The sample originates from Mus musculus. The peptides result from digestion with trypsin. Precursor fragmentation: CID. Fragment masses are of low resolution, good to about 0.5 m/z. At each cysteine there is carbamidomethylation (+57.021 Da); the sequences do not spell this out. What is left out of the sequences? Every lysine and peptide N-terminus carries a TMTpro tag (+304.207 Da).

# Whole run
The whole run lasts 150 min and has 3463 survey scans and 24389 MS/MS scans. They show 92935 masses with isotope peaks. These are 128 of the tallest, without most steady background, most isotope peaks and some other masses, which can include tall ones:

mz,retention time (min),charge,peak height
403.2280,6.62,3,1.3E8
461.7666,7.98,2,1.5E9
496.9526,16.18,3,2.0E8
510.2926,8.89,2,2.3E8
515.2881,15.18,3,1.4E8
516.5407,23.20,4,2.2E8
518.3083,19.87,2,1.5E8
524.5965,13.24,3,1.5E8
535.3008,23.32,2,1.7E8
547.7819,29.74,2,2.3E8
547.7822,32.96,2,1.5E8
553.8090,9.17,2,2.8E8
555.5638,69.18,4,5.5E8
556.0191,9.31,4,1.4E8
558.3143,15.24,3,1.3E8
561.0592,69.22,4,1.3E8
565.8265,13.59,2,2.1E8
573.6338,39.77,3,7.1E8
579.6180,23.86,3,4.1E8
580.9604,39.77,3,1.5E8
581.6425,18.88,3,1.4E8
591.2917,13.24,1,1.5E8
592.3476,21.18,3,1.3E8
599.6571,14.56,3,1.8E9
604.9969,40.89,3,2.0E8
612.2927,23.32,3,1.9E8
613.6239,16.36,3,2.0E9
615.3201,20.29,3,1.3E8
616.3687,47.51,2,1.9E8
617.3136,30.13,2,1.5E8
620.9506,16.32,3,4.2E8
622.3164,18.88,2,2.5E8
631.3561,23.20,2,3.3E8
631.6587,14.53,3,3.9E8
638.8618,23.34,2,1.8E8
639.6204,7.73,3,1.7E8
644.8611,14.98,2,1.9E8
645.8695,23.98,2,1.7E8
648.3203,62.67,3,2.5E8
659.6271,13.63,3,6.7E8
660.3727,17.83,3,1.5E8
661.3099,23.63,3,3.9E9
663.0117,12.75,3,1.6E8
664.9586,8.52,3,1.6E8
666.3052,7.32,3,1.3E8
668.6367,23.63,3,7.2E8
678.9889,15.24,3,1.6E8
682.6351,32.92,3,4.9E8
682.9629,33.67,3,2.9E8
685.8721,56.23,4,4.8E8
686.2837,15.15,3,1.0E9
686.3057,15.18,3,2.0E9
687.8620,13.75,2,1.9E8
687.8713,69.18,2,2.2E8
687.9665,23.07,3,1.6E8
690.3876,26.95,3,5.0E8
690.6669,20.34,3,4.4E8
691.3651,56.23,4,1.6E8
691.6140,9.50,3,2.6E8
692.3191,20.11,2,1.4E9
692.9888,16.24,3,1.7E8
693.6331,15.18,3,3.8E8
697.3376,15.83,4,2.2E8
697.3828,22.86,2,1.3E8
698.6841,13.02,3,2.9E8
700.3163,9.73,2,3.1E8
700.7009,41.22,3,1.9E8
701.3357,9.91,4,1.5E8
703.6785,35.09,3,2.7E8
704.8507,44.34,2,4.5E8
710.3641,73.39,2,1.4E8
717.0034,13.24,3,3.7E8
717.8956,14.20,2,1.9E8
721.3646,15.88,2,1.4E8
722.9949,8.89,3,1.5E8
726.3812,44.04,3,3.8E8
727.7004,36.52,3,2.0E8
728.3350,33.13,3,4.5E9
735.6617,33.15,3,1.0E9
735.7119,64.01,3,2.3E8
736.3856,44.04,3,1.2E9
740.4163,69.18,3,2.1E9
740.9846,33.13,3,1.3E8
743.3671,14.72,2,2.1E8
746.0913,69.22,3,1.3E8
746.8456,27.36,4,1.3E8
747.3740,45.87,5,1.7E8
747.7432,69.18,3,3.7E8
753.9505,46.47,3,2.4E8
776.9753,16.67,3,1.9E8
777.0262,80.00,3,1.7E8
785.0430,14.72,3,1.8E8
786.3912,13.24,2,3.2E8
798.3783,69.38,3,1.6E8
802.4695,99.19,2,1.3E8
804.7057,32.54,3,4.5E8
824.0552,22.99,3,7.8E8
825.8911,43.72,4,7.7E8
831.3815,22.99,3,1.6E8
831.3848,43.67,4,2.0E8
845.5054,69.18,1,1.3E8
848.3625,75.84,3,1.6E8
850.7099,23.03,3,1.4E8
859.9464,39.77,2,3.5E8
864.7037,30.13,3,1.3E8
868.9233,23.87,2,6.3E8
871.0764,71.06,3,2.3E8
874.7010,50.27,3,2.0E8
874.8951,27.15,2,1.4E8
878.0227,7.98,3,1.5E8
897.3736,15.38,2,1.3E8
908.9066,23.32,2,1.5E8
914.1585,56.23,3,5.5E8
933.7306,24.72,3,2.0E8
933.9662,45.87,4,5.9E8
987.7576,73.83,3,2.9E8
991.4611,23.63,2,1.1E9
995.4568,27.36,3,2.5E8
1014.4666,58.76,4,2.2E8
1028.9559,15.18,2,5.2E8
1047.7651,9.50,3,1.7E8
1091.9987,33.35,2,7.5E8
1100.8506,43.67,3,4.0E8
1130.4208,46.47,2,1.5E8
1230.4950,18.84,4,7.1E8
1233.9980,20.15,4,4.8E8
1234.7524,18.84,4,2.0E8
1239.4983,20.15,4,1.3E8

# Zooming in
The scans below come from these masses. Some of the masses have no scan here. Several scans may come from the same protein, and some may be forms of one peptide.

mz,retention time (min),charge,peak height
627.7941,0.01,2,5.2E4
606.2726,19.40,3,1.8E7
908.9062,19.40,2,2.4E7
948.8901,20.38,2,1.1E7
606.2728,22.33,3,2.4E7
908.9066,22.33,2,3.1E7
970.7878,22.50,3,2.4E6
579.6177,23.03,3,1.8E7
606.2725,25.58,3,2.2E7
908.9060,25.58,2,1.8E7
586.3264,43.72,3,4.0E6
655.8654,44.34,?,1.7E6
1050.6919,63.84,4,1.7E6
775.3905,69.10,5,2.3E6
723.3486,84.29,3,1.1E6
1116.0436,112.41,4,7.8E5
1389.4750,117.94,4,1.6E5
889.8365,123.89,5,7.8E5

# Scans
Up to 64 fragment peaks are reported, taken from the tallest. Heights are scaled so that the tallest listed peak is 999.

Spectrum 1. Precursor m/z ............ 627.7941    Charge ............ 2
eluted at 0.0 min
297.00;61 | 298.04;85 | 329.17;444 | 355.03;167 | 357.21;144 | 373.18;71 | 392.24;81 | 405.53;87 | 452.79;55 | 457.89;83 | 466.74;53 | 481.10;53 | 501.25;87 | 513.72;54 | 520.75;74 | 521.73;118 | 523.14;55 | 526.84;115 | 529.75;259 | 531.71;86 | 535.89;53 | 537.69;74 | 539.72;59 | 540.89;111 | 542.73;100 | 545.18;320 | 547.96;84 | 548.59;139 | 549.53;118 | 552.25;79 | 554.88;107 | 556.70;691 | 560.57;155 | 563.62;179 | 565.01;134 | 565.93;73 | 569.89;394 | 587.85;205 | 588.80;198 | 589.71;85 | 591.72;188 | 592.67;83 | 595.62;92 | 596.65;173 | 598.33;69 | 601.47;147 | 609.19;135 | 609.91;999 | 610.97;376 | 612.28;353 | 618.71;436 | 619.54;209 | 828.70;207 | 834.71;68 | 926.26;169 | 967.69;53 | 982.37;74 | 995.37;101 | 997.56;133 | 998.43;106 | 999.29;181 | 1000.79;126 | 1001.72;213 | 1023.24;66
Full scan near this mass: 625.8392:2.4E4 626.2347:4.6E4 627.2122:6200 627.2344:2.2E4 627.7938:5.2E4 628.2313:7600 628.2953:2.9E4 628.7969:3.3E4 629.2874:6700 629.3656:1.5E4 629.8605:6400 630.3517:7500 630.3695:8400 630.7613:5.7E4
Fragment annotation:
329.17 → y3
392.24 → b1
501.25 → a2
545.18 → y5
612.28 → b3-H3PO4
618.71 → precursor-H2O^2
926.26 → b5
982.37 → b7-H3PO4
Best candidate: SHT[Phospho]SEGPR
Probability correct: 80%
Could also be: S[Phospho]HTSEGPR, probability 10%
Source protein: Protein NDRG1 (Ndrg1, Q62433)

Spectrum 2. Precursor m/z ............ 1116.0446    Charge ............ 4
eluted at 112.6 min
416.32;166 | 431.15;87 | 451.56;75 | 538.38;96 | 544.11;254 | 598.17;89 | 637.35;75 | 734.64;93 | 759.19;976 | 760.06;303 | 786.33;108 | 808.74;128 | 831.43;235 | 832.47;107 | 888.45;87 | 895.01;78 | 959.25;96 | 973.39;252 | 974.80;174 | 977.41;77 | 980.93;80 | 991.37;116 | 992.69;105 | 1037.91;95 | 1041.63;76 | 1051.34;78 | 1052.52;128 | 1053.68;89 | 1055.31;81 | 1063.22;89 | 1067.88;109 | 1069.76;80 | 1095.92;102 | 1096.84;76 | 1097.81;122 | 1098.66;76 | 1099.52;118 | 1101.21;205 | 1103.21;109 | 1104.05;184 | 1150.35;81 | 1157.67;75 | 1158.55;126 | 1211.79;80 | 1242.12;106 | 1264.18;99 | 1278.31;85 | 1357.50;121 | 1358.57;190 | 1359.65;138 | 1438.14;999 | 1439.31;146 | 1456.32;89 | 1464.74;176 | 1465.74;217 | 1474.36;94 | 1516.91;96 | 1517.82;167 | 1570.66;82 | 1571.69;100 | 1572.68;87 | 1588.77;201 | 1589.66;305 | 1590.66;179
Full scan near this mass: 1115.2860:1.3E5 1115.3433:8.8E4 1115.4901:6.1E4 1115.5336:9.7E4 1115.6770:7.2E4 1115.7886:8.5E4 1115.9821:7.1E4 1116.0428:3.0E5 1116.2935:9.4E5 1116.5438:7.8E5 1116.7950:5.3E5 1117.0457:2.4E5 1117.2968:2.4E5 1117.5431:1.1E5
Fragment annotation:
416.32 → y5^2
451.56 → y1
538.38 → y2
544.11 → y8^2
637.35 → y3
734.64 → y4
759.19 → y12^2
808.74 → y13^2
831.43 → y5
832.47 → y5 iso1
888.45 → y6
973.39 → b6-H2O
991.37 → b6
1069.76 → y8-NH3
1157.67 → y9
1242.12 → b21^2
1516.91 → y12
1570.66 → b12-H2O
1571.69 → b12-NH3
1572.68 → b12-NH3 iso1
1588.77 → b12
Best candidate: TS[Phospho]PSSFPSPSTQPPGPSWTATFDTVPM[Oxidation]DAPTGPPVSK
Probability correct: 55%
Could also be: TSPS[Phospho]SFPSPSTQPPGPSWTATFDTVPM[Oxidation]DAPTGPPVSK, probability 15%; TSPSS[Phospho]FPSPSTQPPGPSWTATFDTVPM[Oxidation]DAPTGPPVSK, probability 5%; TSPSSFPS[Phospho]PSTQPPGPSWTATFDTVPM[Oxidation]DAPTGPPVSK, probability 5%; something unlisted, probability 20%
Source protein: Serine/threonine-protein phosphatase 6 regulatory subunit 1 (Ppp6r1, Q7TSI3), if the peptide is right

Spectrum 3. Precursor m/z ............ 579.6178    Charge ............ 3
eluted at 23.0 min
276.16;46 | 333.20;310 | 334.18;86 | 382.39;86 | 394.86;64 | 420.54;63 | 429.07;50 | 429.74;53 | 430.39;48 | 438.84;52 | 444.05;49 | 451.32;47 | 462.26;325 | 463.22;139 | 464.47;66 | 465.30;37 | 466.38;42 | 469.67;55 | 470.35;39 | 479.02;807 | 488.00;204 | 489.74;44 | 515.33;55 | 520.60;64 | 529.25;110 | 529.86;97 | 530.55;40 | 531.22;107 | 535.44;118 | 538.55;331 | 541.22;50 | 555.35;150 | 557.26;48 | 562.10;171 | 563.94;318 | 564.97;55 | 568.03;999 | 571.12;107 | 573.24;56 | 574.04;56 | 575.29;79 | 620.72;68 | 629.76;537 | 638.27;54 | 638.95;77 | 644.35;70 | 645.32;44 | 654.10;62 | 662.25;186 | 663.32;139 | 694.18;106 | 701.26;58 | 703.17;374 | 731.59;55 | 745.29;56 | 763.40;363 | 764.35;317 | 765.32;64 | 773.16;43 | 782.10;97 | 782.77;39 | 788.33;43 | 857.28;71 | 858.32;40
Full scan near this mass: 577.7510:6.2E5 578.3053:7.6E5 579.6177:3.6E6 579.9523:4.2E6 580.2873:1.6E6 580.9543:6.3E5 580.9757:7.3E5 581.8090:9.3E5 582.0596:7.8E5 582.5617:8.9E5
Fragment annotation:
276.16 → y2
333.20 → y3
382.39 → y7^2
462.26 → y4
463.22 → y4 iso1
479.02 → b7-H2O^2
488.00 → b7^2
529.25 → b8-H2O^2
538.55 → b8^2
575.29 → y5
638.27 → b10^2
644.35 → y6-H2O
662.25 → y6
703.17 → b11^2
763.40 → y7
782.10 → b13^2
788.33 → b5
Best candidate: TASGS[Phospho]SVTSLEGTR
Probability correct: 40%
Could also be: TAS[Phospho]GSSVTSLEGTR, probability 30%; TASGSS[Phospho]VTSLEGTR, probability 15%; T[Phospho]ASGSSVTSLEGTR, probability 10%
Source protein: Protein NDRG1 (Ndrg1, Q62433)

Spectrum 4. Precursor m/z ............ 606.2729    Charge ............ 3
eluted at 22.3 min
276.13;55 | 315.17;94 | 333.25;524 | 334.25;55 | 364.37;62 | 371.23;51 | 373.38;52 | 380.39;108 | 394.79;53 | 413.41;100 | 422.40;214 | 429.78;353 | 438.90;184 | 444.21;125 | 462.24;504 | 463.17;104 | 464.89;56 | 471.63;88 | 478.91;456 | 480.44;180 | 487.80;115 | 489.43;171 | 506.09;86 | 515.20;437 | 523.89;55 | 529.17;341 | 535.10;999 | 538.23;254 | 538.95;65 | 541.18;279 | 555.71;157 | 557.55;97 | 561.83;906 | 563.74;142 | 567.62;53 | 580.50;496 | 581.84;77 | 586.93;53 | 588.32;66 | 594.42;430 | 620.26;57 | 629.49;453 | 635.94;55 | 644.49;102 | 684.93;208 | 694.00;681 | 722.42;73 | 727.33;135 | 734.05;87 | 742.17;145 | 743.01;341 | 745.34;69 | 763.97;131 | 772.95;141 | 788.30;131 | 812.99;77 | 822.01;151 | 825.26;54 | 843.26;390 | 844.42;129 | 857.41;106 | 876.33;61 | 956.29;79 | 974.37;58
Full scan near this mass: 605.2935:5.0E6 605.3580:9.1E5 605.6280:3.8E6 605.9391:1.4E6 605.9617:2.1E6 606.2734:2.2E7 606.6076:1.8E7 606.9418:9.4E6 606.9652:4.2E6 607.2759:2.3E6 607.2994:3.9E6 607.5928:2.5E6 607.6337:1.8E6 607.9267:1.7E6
Fragment annotation:
276.13 → y2
315.17 → y3-H2O
333.25 → y3
373.38 → y7-H3PO4^2
422.40 → y7^2
438.90 → b7-H3PO4^2
444.21 → y4-H2O
462.24 → y4
463.17 → y4 iso1
471.63 → y8^2
478.91 → b7-H2O^2
487.80 → b7^2
489.43 → b8-H3PO4^2
515.20 → y9^2
529.17 → b8-H2O^2
538.23 → b8^2 or y11-H3PO4^2
629.49 → b10-H3PO4^2
644.49 → b3 or y6-H3PO4
694.00 → b11-H3PO4^2
722.42 → b12-H3PO4^2
734.05 → b11-H2O^2
742.17 → y6
743.01 → b11^2
745.34 → y7-H3PO4
772.95 → b13-H3PO4^2
788.30 → b5
812.99 → b13-H2O^2
822.01 → b13^2
843.26 → y7
844.42 → y7 iso1
857.41 → b6-H2O
876.33 → b7-H3PO4
974.37 → b7
Best candidate: TAS[Phospho]GSSVTS[Phospho]LEGTR
Probability correct: 55%
Could also be: T[Phospho]ASGSSVTS[Phospho]LEGTR, probability 25%; TASGS[Phospho]SVTS[Phospho]LEGTR, probability 10%
Source protein: Protein NDRG1 (Ndrg1, Q62433)

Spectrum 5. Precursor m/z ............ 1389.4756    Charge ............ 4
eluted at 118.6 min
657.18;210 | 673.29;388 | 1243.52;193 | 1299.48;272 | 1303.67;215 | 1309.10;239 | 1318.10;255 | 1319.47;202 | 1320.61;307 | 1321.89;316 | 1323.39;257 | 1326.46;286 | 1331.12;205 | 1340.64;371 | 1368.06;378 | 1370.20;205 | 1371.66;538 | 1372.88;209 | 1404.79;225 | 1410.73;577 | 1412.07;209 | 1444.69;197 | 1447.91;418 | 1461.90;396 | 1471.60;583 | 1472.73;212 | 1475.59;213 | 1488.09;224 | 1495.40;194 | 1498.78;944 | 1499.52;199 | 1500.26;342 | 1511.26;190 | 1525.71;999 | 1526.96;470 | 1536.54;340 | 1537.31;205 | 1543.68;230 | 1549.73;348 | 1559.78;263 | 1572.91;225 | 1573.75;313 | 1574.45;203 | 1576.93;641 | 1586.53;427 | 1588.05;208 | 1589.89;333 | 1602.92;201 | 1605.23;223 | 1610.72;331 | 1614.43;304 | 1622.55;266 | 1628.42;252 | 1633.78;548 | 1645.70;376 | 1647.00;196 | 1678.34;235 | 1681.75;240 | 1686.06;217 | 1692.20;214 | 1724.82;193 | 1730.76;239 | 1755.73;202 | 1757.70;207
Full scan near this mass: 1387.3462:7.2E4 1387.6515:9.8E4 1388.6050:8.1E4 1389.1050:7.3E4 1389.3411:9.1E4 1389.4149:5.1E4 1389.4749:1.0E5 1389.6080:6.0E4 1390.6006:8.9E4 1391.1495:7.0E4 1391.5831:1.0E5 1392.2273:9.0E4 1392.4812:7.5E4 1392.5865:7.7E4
Fragment annotation: no ion series assigned
Best candidate: unassigned

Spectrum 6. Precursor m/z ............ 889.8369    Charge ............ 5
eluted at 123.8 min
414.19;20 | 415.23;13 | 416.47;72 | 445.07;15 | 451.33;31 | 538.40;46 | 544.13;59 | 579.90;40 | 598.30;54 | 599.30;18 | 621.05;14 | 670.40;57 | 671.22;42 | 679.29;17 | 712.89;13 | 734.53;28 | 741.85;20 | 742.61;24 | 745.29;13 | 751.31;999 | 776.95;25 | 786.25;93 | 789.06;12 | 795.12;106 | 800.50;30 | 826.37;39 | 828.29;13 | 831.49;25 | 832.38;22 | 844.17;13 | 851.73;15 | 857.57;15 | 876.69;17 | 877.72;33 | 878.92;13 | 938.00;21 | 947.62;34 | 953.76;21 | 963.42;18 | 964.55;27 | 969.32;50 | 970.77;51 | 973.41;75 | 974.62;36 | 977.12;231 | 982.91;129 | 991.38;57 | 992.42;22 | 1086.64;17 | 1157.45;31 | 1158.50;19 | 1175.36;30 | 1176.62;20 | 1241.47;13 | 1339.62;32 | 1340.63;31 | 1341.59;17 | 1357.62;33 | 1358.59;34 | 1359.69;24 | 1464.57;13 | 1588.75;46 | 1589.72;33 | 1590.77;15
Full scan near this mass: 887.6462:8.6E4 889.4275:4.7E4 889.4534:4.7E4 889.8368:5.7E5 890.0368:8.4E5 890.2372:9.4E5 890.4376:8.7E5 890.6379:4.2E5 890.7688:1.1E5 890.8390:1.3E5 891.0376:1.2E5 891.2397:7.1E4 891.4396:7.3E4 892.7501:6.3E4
Fragment annotation:
416.47 → y5^2
451.33 → y1
538.40 → y2
670.40 → b3
734.53 → y4
751.31 → y12^2
795.12 → b12^2
800.50 → y13^2
826.37 → b5-H2O
831.49 → y5
973.41 → b6-H2O
991.38 → b6
992.42 → b6 iso1
1175.36 → b8
1588.75 → b12
1589.72 → b12 iso1
Best candidate: TS[Phospho]PSSFPSPSTQPPGPSWTATFDTVPMDAPTGPPVSK
Probability correct: 70%
Could also be: TSPS[Phospho]SFPSPSTQPPGPSWTATFDTVPMDAPTGPPVSK, probability 10%; T[Phospho]SPSSFPSPSTQPPGPSWTATFDTVPMDAPTGPPVSK, probability 5%; something unlisted, probability 15%
Source protein: Serine/threonine-protein phosphatase 6 regulatory subunit 1 (Ppp6r1, Q7TSI3)

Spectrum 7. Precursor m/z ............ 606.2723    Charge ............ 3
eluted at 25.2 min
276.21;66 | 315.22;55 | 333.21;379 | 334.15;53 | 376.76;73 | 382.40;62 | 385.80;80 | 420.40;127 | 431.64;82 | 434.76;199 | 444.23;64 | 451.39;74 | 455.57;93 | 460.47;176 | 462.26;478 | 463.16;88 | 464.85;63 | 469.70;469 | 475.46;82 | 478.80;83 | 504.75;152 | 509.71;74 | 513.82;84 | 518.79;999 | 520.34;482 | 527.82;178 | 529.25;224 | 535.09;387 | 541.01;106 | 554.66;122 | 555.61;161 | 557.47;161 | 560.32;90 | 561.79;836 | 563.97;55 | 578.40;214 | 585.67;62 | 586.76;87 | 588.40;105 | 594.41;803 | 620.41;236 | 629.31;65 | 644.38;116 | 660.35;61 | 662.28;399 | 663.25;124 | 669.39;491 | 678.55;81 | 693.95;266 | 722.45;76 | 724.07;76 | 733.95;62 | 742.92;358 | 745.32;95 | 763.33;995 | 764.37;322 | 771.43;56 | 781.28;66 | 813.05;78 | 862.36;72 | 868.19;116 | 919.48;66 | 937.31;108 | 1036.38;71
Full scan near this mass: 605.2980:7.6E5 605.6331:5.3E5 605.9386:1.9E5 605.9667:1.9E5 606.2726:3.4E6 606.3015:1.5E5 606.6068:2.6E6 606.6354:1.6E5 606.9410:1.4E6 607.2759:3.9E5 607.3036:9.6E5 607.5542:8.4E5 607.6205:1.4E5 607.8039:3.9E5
Fragment annotation:
276.21 → y2
315.22 → y3-H2O
333.21 → y3
382.40 → y7^2
431.64 → y8^2
444.23 → y4-H2O
462.26 → y4
463.16 → y4 iso1
475.46 → y9^2
478.80 → b7-H3PO4^2
518.79 → y10^2
527.82 → b7^2
529.25 → a2 or b8-H3PO4^2
557.47 → b2 or y5-H2O
578.40 → b8^2
629.31 → b10-H3PO4^2
644.38 → y6-H2O
662.28 → y6
663.25 → y6 iso1
669.39 → b10-H2O^2
678.55 → b10^2
693.95 → b11-H3PO4^2
722.45 → b12-H3PO4^2
733.95 → b11-H2O^2
742.92 → b11^2
763.33 → y7
764.37 → y7 iso1
771.43 → b12^2
781.28 → b4
813.05 → b13-H2O^2
862.36 → y8
868.19 → b5
937.31 → b6-H2O
Best candidate: T[Phospho]AS[Phospho]GSSVTSLEGTR
Probability correct: 55%
Could also be: TAS[Phospho]GS[Phospho]SVTSLEGTR, probability 30%; T[Phospho]ASGS[Phospho]SVTSLEGTR, probability 10%
Source protein: Protein NDRG1 (Ndrg1, Q62433)

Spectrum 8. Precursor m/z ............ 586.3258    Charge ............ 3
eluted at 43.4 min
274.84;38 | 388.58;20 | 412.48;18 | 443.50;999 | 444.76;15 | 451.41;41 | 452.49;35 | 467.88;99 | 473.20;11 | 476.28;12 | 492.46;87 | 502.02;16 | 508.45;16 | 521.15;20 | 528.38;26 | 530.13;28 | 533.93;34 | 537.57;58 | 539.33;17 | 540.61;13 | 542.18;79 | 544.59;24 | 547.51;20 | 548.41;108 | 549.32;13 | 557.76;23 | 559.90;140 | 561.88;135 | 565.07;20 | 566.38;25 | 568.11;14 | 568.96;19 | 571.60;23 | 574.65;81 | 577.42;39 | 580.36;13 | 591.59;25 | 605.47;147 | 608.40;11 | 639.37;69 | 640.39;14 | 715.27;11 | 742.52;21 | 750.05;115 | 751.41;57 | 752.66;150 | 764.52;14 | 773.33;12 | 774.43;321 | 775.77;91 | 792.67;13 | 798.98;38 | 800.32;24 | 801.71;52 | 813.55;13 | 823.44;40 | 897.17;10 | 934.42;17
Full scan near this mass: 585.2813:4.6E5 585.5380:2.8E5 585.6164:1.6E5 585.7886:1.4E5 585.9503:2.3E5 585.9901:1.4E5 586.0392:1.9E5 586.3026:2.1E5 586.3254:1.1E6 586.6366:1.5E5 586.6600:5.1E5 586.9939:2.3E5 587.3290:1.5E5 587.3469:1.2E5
Fragment annotation:
274.84 → y2^2
443.50 → b5-H3PO4^2
451.41 → y1
492.46 → b5^2
548.41 → y2
549.32 → y2 iso1
605.47 → b7^2
774.43 → y4
Best candidate: FRPPT[Phospho]PEPK
Probability correct: 50%
Could also be: something unlisted, probability 50%
Source protein: Large ribosomal subunit protein mL45 (Mrpl45, Q9D0Q7), if the peptide is right

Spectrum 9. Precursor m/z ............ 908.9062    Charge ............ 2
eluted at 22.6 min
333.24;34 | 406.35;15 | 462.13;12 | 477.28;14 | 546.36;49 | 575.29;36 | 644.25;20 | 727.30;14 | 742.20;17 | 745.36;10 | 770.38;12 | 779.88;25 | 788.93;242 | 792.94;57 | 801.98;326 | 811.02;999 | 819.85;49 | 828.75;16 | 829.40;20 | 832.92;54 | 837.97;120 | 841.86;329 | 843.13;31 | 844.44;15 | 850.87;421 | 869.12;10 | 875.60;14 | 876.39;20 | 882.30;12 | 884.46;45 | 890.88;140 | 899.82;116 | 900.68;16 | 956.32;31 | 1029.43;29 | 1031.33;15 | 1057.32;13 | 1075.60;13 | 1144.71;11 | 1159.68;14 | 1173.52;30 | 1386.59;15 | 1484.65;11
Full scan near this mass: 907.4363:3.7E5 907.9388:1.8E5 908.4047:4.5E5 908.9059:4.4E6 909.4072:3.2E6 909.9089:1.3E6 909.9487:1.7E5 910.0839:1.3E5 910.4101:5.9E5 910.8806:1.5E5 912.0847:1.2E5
Fragment annotation:
333.24 → y3
477.28 → b2
546.36 → b3-H3PO4
575.29 → y5
745.36 → y7-H3PO4
844.44 → y8-H3PO4
876.39 → b7-H3PO4
899.82 → precursor-H2O^2
956.32 → b7-H2O
1029.43 → y9
1173.52 → y11
1386.59 → b11-H3PO4
Best candidate: TAS[Phospho]GSSVTS[Phospho]LEGTR
Probability correct: 65%
Could also be: TAS[Phospho]GSSVT[Phospho]SLEGTR, probability 20%; something unlisted, probability 15%
Source protein: Protein NDRG1 (Ndrg1, Q62433)

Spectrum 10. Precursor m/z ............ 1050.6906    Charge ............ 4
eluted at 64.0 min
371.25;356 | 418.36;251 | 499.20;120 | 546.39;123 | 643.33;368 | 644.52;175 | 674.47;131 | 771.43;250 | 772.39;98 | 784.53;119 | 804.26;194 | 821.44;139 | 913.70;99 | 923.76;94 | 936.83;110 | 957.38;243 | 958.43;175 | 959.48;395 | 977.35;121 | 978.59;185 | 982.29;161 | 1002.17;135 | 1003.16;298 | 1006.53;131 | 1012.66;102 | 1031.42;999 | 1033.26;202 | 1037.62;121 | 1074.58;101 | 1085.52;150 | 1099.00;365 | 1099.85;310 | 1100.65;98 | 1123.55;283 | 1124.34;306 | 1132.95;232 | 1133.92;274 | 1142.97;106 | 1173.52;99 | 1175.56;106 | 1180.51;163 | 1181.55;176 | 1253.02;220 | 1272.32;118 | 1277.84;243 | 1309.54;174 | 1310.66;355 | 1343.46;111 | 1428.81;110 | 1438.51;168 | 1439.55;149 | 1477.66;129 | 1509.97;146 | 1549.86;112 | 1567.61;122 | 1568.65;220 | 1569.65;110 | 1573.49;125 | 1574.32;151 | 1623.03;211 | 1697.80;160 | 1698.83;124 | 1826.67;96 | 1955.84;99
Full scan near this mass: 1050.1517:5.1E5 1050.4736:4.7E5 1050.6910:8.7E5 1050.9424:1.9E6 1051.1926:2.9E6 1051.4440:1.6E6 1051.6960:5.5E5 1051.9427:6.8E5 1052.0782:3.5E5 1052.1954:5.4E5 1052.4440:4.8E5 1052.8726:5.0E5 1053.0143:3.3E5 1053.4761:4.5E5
Fragment annotation:
371.25 → y3
418.36 → b1
499.20 → y4
546.39 → b2
643.33 → y6
644.52 → y6 iso1
674.47 → b3
771.43 → y7
772.39 → y7 iso1
784.53 → b10^2
821.44 → b4
957.38 → y8
958.43 → y8 iso1
1074.58 → y21-H3PO4^2
1085.52 → y10
1099.00 → b16^2
1123.55 → y21^2
1142.97 → b17^2
1180.51 → b7
1309.54 → b8
1567.61 → b10
1573.49 → b26-H3PO4^2
Best candidate: IQQFDDEEEEEEEGQGSAES[Phospho]DGEYGAWQGSQPVR
Probability correct: 50%
Could also be: IQQFDDEEEEEEEGQGSAESDGEY[Phospho]GAWQGSQPVR, probability 25%; IQQFDDEEEEEEEGQGS[Phospho]AESDGEYGAWQGSQPVR, probability 20%
Source protein: Serine/threonine-protein phosphatase 6 regulatory subunit 1 (Ppp6r1, Q7TSI3)

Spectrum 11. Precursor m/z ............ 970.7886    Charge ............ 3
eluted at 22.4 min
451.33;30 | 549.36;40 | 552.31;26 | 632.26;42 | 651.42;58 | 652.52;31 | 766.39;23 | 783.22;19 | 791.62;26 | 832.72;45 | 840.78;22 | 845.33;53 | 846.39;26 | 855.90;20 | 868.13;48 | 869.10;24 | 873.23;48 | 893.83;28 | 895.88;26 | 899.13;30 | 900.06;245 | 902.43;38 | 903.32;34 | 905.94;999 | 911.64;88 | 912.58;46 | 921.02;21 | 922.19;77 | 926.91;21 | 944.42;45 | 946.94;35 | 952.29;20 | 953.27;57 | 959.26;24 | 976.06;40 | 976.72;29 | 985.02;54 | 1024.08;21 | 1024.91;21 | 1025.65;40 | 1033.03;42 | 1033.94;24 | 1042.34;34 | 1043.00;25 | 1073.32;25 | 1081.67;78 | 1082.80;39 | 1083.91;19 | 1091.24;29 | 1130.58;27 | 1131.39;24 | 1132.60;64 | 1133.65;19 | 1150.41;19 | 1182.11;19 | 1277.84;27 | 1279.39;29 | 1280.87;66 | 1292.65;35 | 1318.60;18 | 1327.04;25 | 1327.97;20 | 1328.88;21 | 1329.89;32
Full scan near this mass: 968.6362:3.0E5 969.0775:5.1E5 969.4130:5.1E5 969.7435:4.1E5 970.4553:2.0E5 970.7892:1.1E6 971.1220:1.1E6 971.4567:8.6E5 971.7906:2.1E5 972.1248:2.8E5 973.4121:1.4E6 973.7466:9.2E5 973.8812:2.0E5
Fragment annotation:
451.33 → y1
549.36 → b2
552.31 → y2
632.26 → b3-H3PO4
651.42 → y3
652.52 → y3 iso1
766.39 → y4
791.62 → y9-H3PO4^2
845.33 → b4
846.39 → b4 iso1
902.43 → b10-H3PO4^2
1024.08 → b12-H3PO4^2
1081.67 → b13-H3PO4^2
1091.24 → y13^2
1132.60 → y14-H3PO4^2
Best candidate: EDT[Phospho]DQEEKAS[Phospho]NEDVTK
Probability correct: 99%
Source protein: PC4 and SFRS1-interacting protein (Psip1, Q99JF8)

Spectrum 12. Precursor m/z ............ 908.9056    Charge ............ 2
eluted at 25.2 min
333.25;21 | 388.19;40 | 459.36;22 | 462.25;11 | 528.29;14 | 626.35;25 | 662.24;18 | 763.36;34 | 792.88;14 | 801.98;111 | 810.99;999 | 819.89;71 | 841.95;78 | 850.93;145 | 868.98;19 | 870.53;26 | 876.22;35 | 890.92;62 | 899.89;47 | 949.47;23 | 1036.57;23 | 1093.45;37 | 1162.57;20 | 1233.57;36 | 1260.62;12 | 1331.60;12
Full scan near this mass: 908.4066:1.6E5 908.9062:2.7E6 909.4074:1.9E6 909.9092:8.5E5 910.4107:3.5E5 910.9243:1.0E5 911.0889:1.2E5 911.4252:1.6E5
Fragment annotation:
333.25 → y3
459.36 → b2-H3PO4
462.25 → y4
626.35 → b3-H3PO4
662.24 → y6
899.89 → precursor-H2O^2
949.47 → y9
1036.57 → y10
1093.45 → y11
1162.57 → y12-H3PO4
1233.57 → y13-H3PO4
1331.60 → y13
Best candidate: T[Phospho]AS[Phospho]GSSVTSLEGTR
Probability correct: 90%
Source protein: Protein NDRG1 (Ndrg1, Q62433)

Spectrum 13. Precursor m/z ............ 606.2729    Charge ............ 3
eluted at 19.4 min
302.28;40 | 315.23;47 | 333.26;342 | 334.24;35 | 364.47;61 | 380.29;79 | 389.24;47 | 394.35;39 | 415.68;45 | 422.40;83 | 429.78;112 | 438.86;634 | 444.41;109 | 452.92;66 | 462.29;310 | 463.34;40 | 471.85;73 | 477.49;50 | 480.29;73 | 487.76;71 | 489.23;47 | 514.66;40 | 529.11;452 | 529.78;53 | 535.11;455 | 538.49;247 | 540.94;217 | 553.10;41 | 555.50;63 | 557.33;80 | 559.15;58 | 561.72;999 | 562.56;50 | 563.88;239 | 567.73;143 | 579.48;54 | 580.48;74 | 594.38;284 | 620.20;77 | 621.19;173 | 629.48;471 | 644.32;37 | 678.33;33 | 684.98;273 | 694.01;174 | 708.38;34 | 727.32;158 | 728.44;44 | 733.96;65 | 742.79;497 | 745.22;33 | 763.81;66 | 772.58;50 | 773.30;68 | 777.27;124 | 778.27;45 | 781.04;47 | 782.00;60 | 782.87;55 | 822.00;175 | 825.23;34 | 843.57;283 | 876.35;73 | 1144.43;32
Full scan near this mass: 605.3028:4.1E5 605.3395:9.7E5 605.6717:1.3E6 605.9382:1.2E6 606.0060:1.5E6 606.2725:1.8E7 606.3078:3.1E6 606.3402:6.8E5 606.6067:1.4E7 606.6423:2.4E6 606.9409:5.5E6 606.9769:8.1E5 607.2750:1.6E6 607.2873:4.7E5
Fragment annotation:
315.23 → y3-H2O
333.26 → y3
422.40 → y7^2
438.86 → b7-H3PO4^2
444.41 → y4-H2O
462.29 → y4
463.34 → y4 iso1
471.85 → y8^2
477.49 → b2
487.76 → b7^2
538.49 → b8^2
555.50 → y9^2
557.33 → y5-H2O
629.48 → b10-H3PO4^2
644.32 → y6-H3PO4
678.33 → b10^2
694.01 → b11-H3PO4^2
708.38 → b5
742.79 → b11^2
777.27 → b6-H3PO4
778.27 → b6-H3PO4 iso1
822.00 → b13^2
843.57 → y7
Best candidate: TASGSS[Phospho]VTS[Phospho]LEGTR
Probability correct: 45%
Could also be: TASGSS[Phospho]VT[Phospho]SLEGTR, probability 25%; TASGS[Phospho]SVTS[Phospho]LEGTR, probability 15%; TASGS[Phospho]SVT[Phospho]SLEGTR, probability 10%
Source protein: Protein NDRG1 (Ndrg1, Q62433)

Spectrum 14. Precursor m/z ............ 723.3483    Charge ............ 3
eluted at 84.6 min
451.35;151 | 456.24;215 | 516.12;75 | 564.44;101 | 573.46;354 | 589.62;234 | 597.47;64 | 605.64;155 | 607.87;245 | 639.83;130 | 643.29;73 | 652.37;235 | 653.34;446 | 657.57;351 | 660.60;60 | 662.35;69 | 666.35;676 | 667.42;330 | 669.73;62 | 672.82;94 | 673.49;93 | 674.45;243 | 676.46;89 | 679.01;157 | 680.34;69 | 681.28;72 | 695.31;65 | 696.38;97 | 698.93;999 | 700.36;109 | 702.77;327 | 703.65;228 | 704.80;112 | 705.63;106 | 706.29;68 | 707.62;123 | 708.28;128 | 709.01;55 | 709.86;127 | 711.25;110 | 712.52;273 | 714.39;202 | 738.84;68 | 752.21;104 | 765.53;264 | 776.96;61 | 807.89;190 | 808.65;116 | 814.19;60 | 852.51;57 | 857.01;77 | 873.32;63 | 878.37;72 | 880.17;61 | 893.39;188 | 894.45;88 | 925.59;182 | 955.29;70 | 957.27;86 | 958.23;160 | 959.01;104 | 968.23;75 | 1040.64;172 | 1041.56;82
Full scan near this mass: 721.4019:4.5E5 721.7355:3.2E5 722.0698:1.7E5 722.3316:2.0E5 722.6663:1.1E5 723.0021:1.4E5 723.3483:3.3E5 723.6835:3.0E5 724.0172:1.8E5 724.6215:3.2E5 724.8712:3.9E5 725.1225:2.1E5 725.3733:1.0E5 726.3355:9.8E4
Fragment annotation:
456.24 → y4
516.12 → b6-H3PO4^2
573.46 → b7-H3PO4^2
589.62 → y10^2
652.37 → b3-H3PO4
653.34 → y11^2 or b8-H3PO4^2
666.35 → y6
667.42 → y6 iso1
702.77 → b8^2 or b9-H3PO4^2
709.86 → y12^2
752.21 → b9^2
765.53 → y7 or b4-H3PO4
807.89 → b11-H3PO4^2
925.59 → y8
1040.64 → y9
1041.56 → y9 iso1
Best candidate: MFS[Phospho]LQHDCVPLPPSR
Probability correct: 99%
Source protein: Receptor-interacting serine/threonine-protein kinase 1 (Ripk1, Q60855)

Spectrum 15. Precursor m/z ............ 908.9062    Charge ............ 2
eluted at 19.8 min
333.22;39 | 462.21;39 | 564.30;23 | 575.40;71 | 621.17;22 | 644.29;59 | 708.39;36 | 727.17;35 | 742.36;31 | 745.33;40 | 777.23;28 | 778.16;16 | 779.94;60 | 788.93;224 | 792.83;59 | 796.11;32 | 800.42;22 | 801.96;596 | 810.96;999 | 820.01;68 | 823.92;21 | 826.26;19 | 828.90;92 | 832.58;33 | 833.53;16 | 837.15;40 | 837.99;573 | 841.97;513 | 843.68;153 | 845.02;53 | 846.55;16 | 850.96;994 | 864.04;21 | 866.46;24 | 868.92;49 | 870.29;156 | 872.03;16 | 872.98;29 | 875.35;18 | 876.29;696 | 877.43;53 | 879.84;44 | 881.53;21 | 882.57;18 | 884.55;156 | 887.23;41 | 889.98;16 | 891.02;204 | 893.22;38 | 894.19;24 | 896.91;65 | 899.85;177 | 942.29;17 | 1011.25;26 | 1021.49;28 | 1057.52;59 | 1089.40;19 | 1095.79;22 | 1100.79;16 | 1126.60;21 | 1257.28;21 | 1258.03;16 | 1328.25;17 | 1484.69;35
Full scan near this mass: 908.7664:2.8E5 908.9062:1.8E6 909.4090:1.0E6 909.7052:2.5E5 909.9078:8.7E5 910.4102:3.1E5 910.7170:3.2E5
Fragment annotation:
333.22 → y3
462.21 → y4
564.30 → b3
575.40 → y5
621.17 → b4
644.29 → y6-H3PO4
708.39 → b5
742.36 → y6
745.33 → y7-H3PO4
777.23 → b6-H3PO4
778.16 → b6-H3PO4 iso1
843.68 → y7
875.35 → b6
876.29 → b7-H3PO4
877.43 → b7-H3PO4 iso1
899.85 → precursor-H2O^2
1057.52 → b8-H2O
1484.69 → b11
Best candidate: TASGSS[Phospho]VTS[Phospho]LEGTR
Probability correct: 75%
Could also be: TASGSS[Phospho]VT[Phospho]SLEGTR, probability 15%
Source protein: Protein NDRG1 (Ndrg1, Q62433)

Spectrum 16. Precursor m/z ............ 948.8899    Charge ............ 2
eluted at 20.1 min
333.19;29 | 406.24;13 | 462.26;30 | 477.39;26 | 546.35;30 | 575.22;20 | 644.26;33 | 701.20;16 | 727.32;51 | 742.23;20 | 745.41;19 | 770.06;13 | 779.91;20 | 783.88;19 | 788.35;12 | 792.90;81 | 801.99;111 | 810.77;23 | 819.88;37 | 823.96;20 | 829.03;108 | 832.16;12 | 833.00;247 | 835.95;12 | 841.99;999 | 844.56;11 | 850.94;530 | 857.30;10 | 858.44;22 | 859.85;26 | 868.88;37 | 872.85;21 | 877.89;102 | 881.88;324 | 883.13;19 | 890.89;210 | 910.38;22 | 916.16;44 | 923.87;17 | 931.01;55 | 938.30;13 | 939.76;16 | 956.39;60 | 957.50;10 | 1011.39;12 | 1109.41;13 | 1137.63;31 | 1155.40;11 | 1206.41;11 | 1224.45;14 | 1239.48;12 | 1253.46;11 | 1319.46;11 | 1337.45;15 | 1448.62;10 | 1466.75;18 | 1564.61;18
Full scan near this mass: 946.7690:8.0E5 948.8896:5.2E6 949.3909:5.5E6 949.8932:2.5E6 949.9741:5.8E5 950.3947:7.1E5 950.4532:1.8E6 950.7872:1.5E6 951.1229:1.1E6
Fragment annotation:
333.19 → y3
462.26 → y4
477.39 → b2
546.35 → b3-H3PO4
745.41 → y7-H3PO4
844.56 → y8-H3PO4
857.30 → b6-H3PO4
956.39 → b7-H3PO4
957.50 → b7-H3PO4 iso1
1011.39 → y9-H3PO4
1137.63 → b8-H2O
1224.45 → b9-H3PO4
1466.75 → b11-H3PO4
Best candidate: TAS[Phospho]GSS[Phospho]VTS[Phospho]LEGTR
Probability correct: 70%
Could also be: TAS[Phospho]GSS[Phospho]VT[Phospho]SLEGTR, probability 10%; something unlisted, probability 20%
Source protein: Protein NDRG1 (Ndrg1, Q62433)

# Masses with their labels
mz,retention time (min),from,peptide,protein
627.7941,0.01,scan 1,SHT[Phospho]SEGPR (site uncertain),Ndrg1
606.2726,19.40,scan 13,TASGSS[Phospho]VTS[Phospho]LEGTR (site uncertain),Ndrg1
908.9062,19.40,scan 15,TASGSS[Phospho]VTS[Phospho]LEGTR (site uncertain),Ndrg1
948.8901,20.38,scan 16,TAS[Phospho]GSS[Phospho]VTS[Phospho]LEGTR (site uncertain),Ndrg1
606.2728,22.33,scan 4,TAS[Phospho]GSSVTS[Phospho]LEGTR (site uncertain),Ndrg1
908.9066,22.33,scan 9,TAS[Phospho]GSSVTS[Phospho]LEGTR (site uncertain),Ndrg1
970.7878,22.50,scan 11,EDT[Phospho]DQEEKAS[Phospho]NEDVTK,Psip1
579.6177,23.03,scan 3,TASGS[Phospho]SVTSLEGTR (site uncertain),Ndrg1
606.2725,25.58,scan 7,T[Phospho]AS[Phospho]GSSVTSLEGTR (site uncertain),Ndrg1
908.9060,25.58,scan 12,T[Phospho]AS[Phospho]GSSVTSLEGTR,Ndrg1
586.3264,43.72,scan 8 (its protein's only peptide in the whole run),FRPPT[Phospho]PEPK (uncertain),"Mrpl45, if the peptide is right (rests on one peptide)"
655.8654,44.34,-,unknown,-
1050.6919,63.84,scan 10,IQQFDDEEEEEEEGQGSAES[Phospho]DGEYGAWQGSQPVR (site uncertain),Ppp6r1
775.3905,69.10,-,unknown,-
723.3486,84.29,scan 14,MFS[Phospho]LQHDCVPLPPSR,Ripk1
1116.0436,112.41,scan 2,TS[Phospho]PSSFPSPSTQPPGPSWTATFDTVPM[Oxidation]DAPTGPPVSK (uncertain),"Ppp6r1, if the peptide is right"
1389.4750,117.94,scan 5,unknown,-
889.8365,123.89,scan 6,TS[Phospho]PSSFPSPSTQPPGPSWTATFDTVPMDAPTGPPVSK (site uncertain),Ppp6r1

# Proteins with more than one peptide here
- Scans 1, 3, 4, 7, 9, 12, 13, 15 and 16: 2 peptides of Protein NDRG1 (Ndrg1, Q62433). These scans cover residues 328-341 and 344-351 of its 394 residues.
- Scans 6 and 10: 2 peptides of Serine/threonine-protein phosphatase 6 regulatory subunit 1 (Ppp6r1, Q7TSI3). These scans cover residues 617-650 and 691-727 of its 856 residues. Scan 2 may belong here too.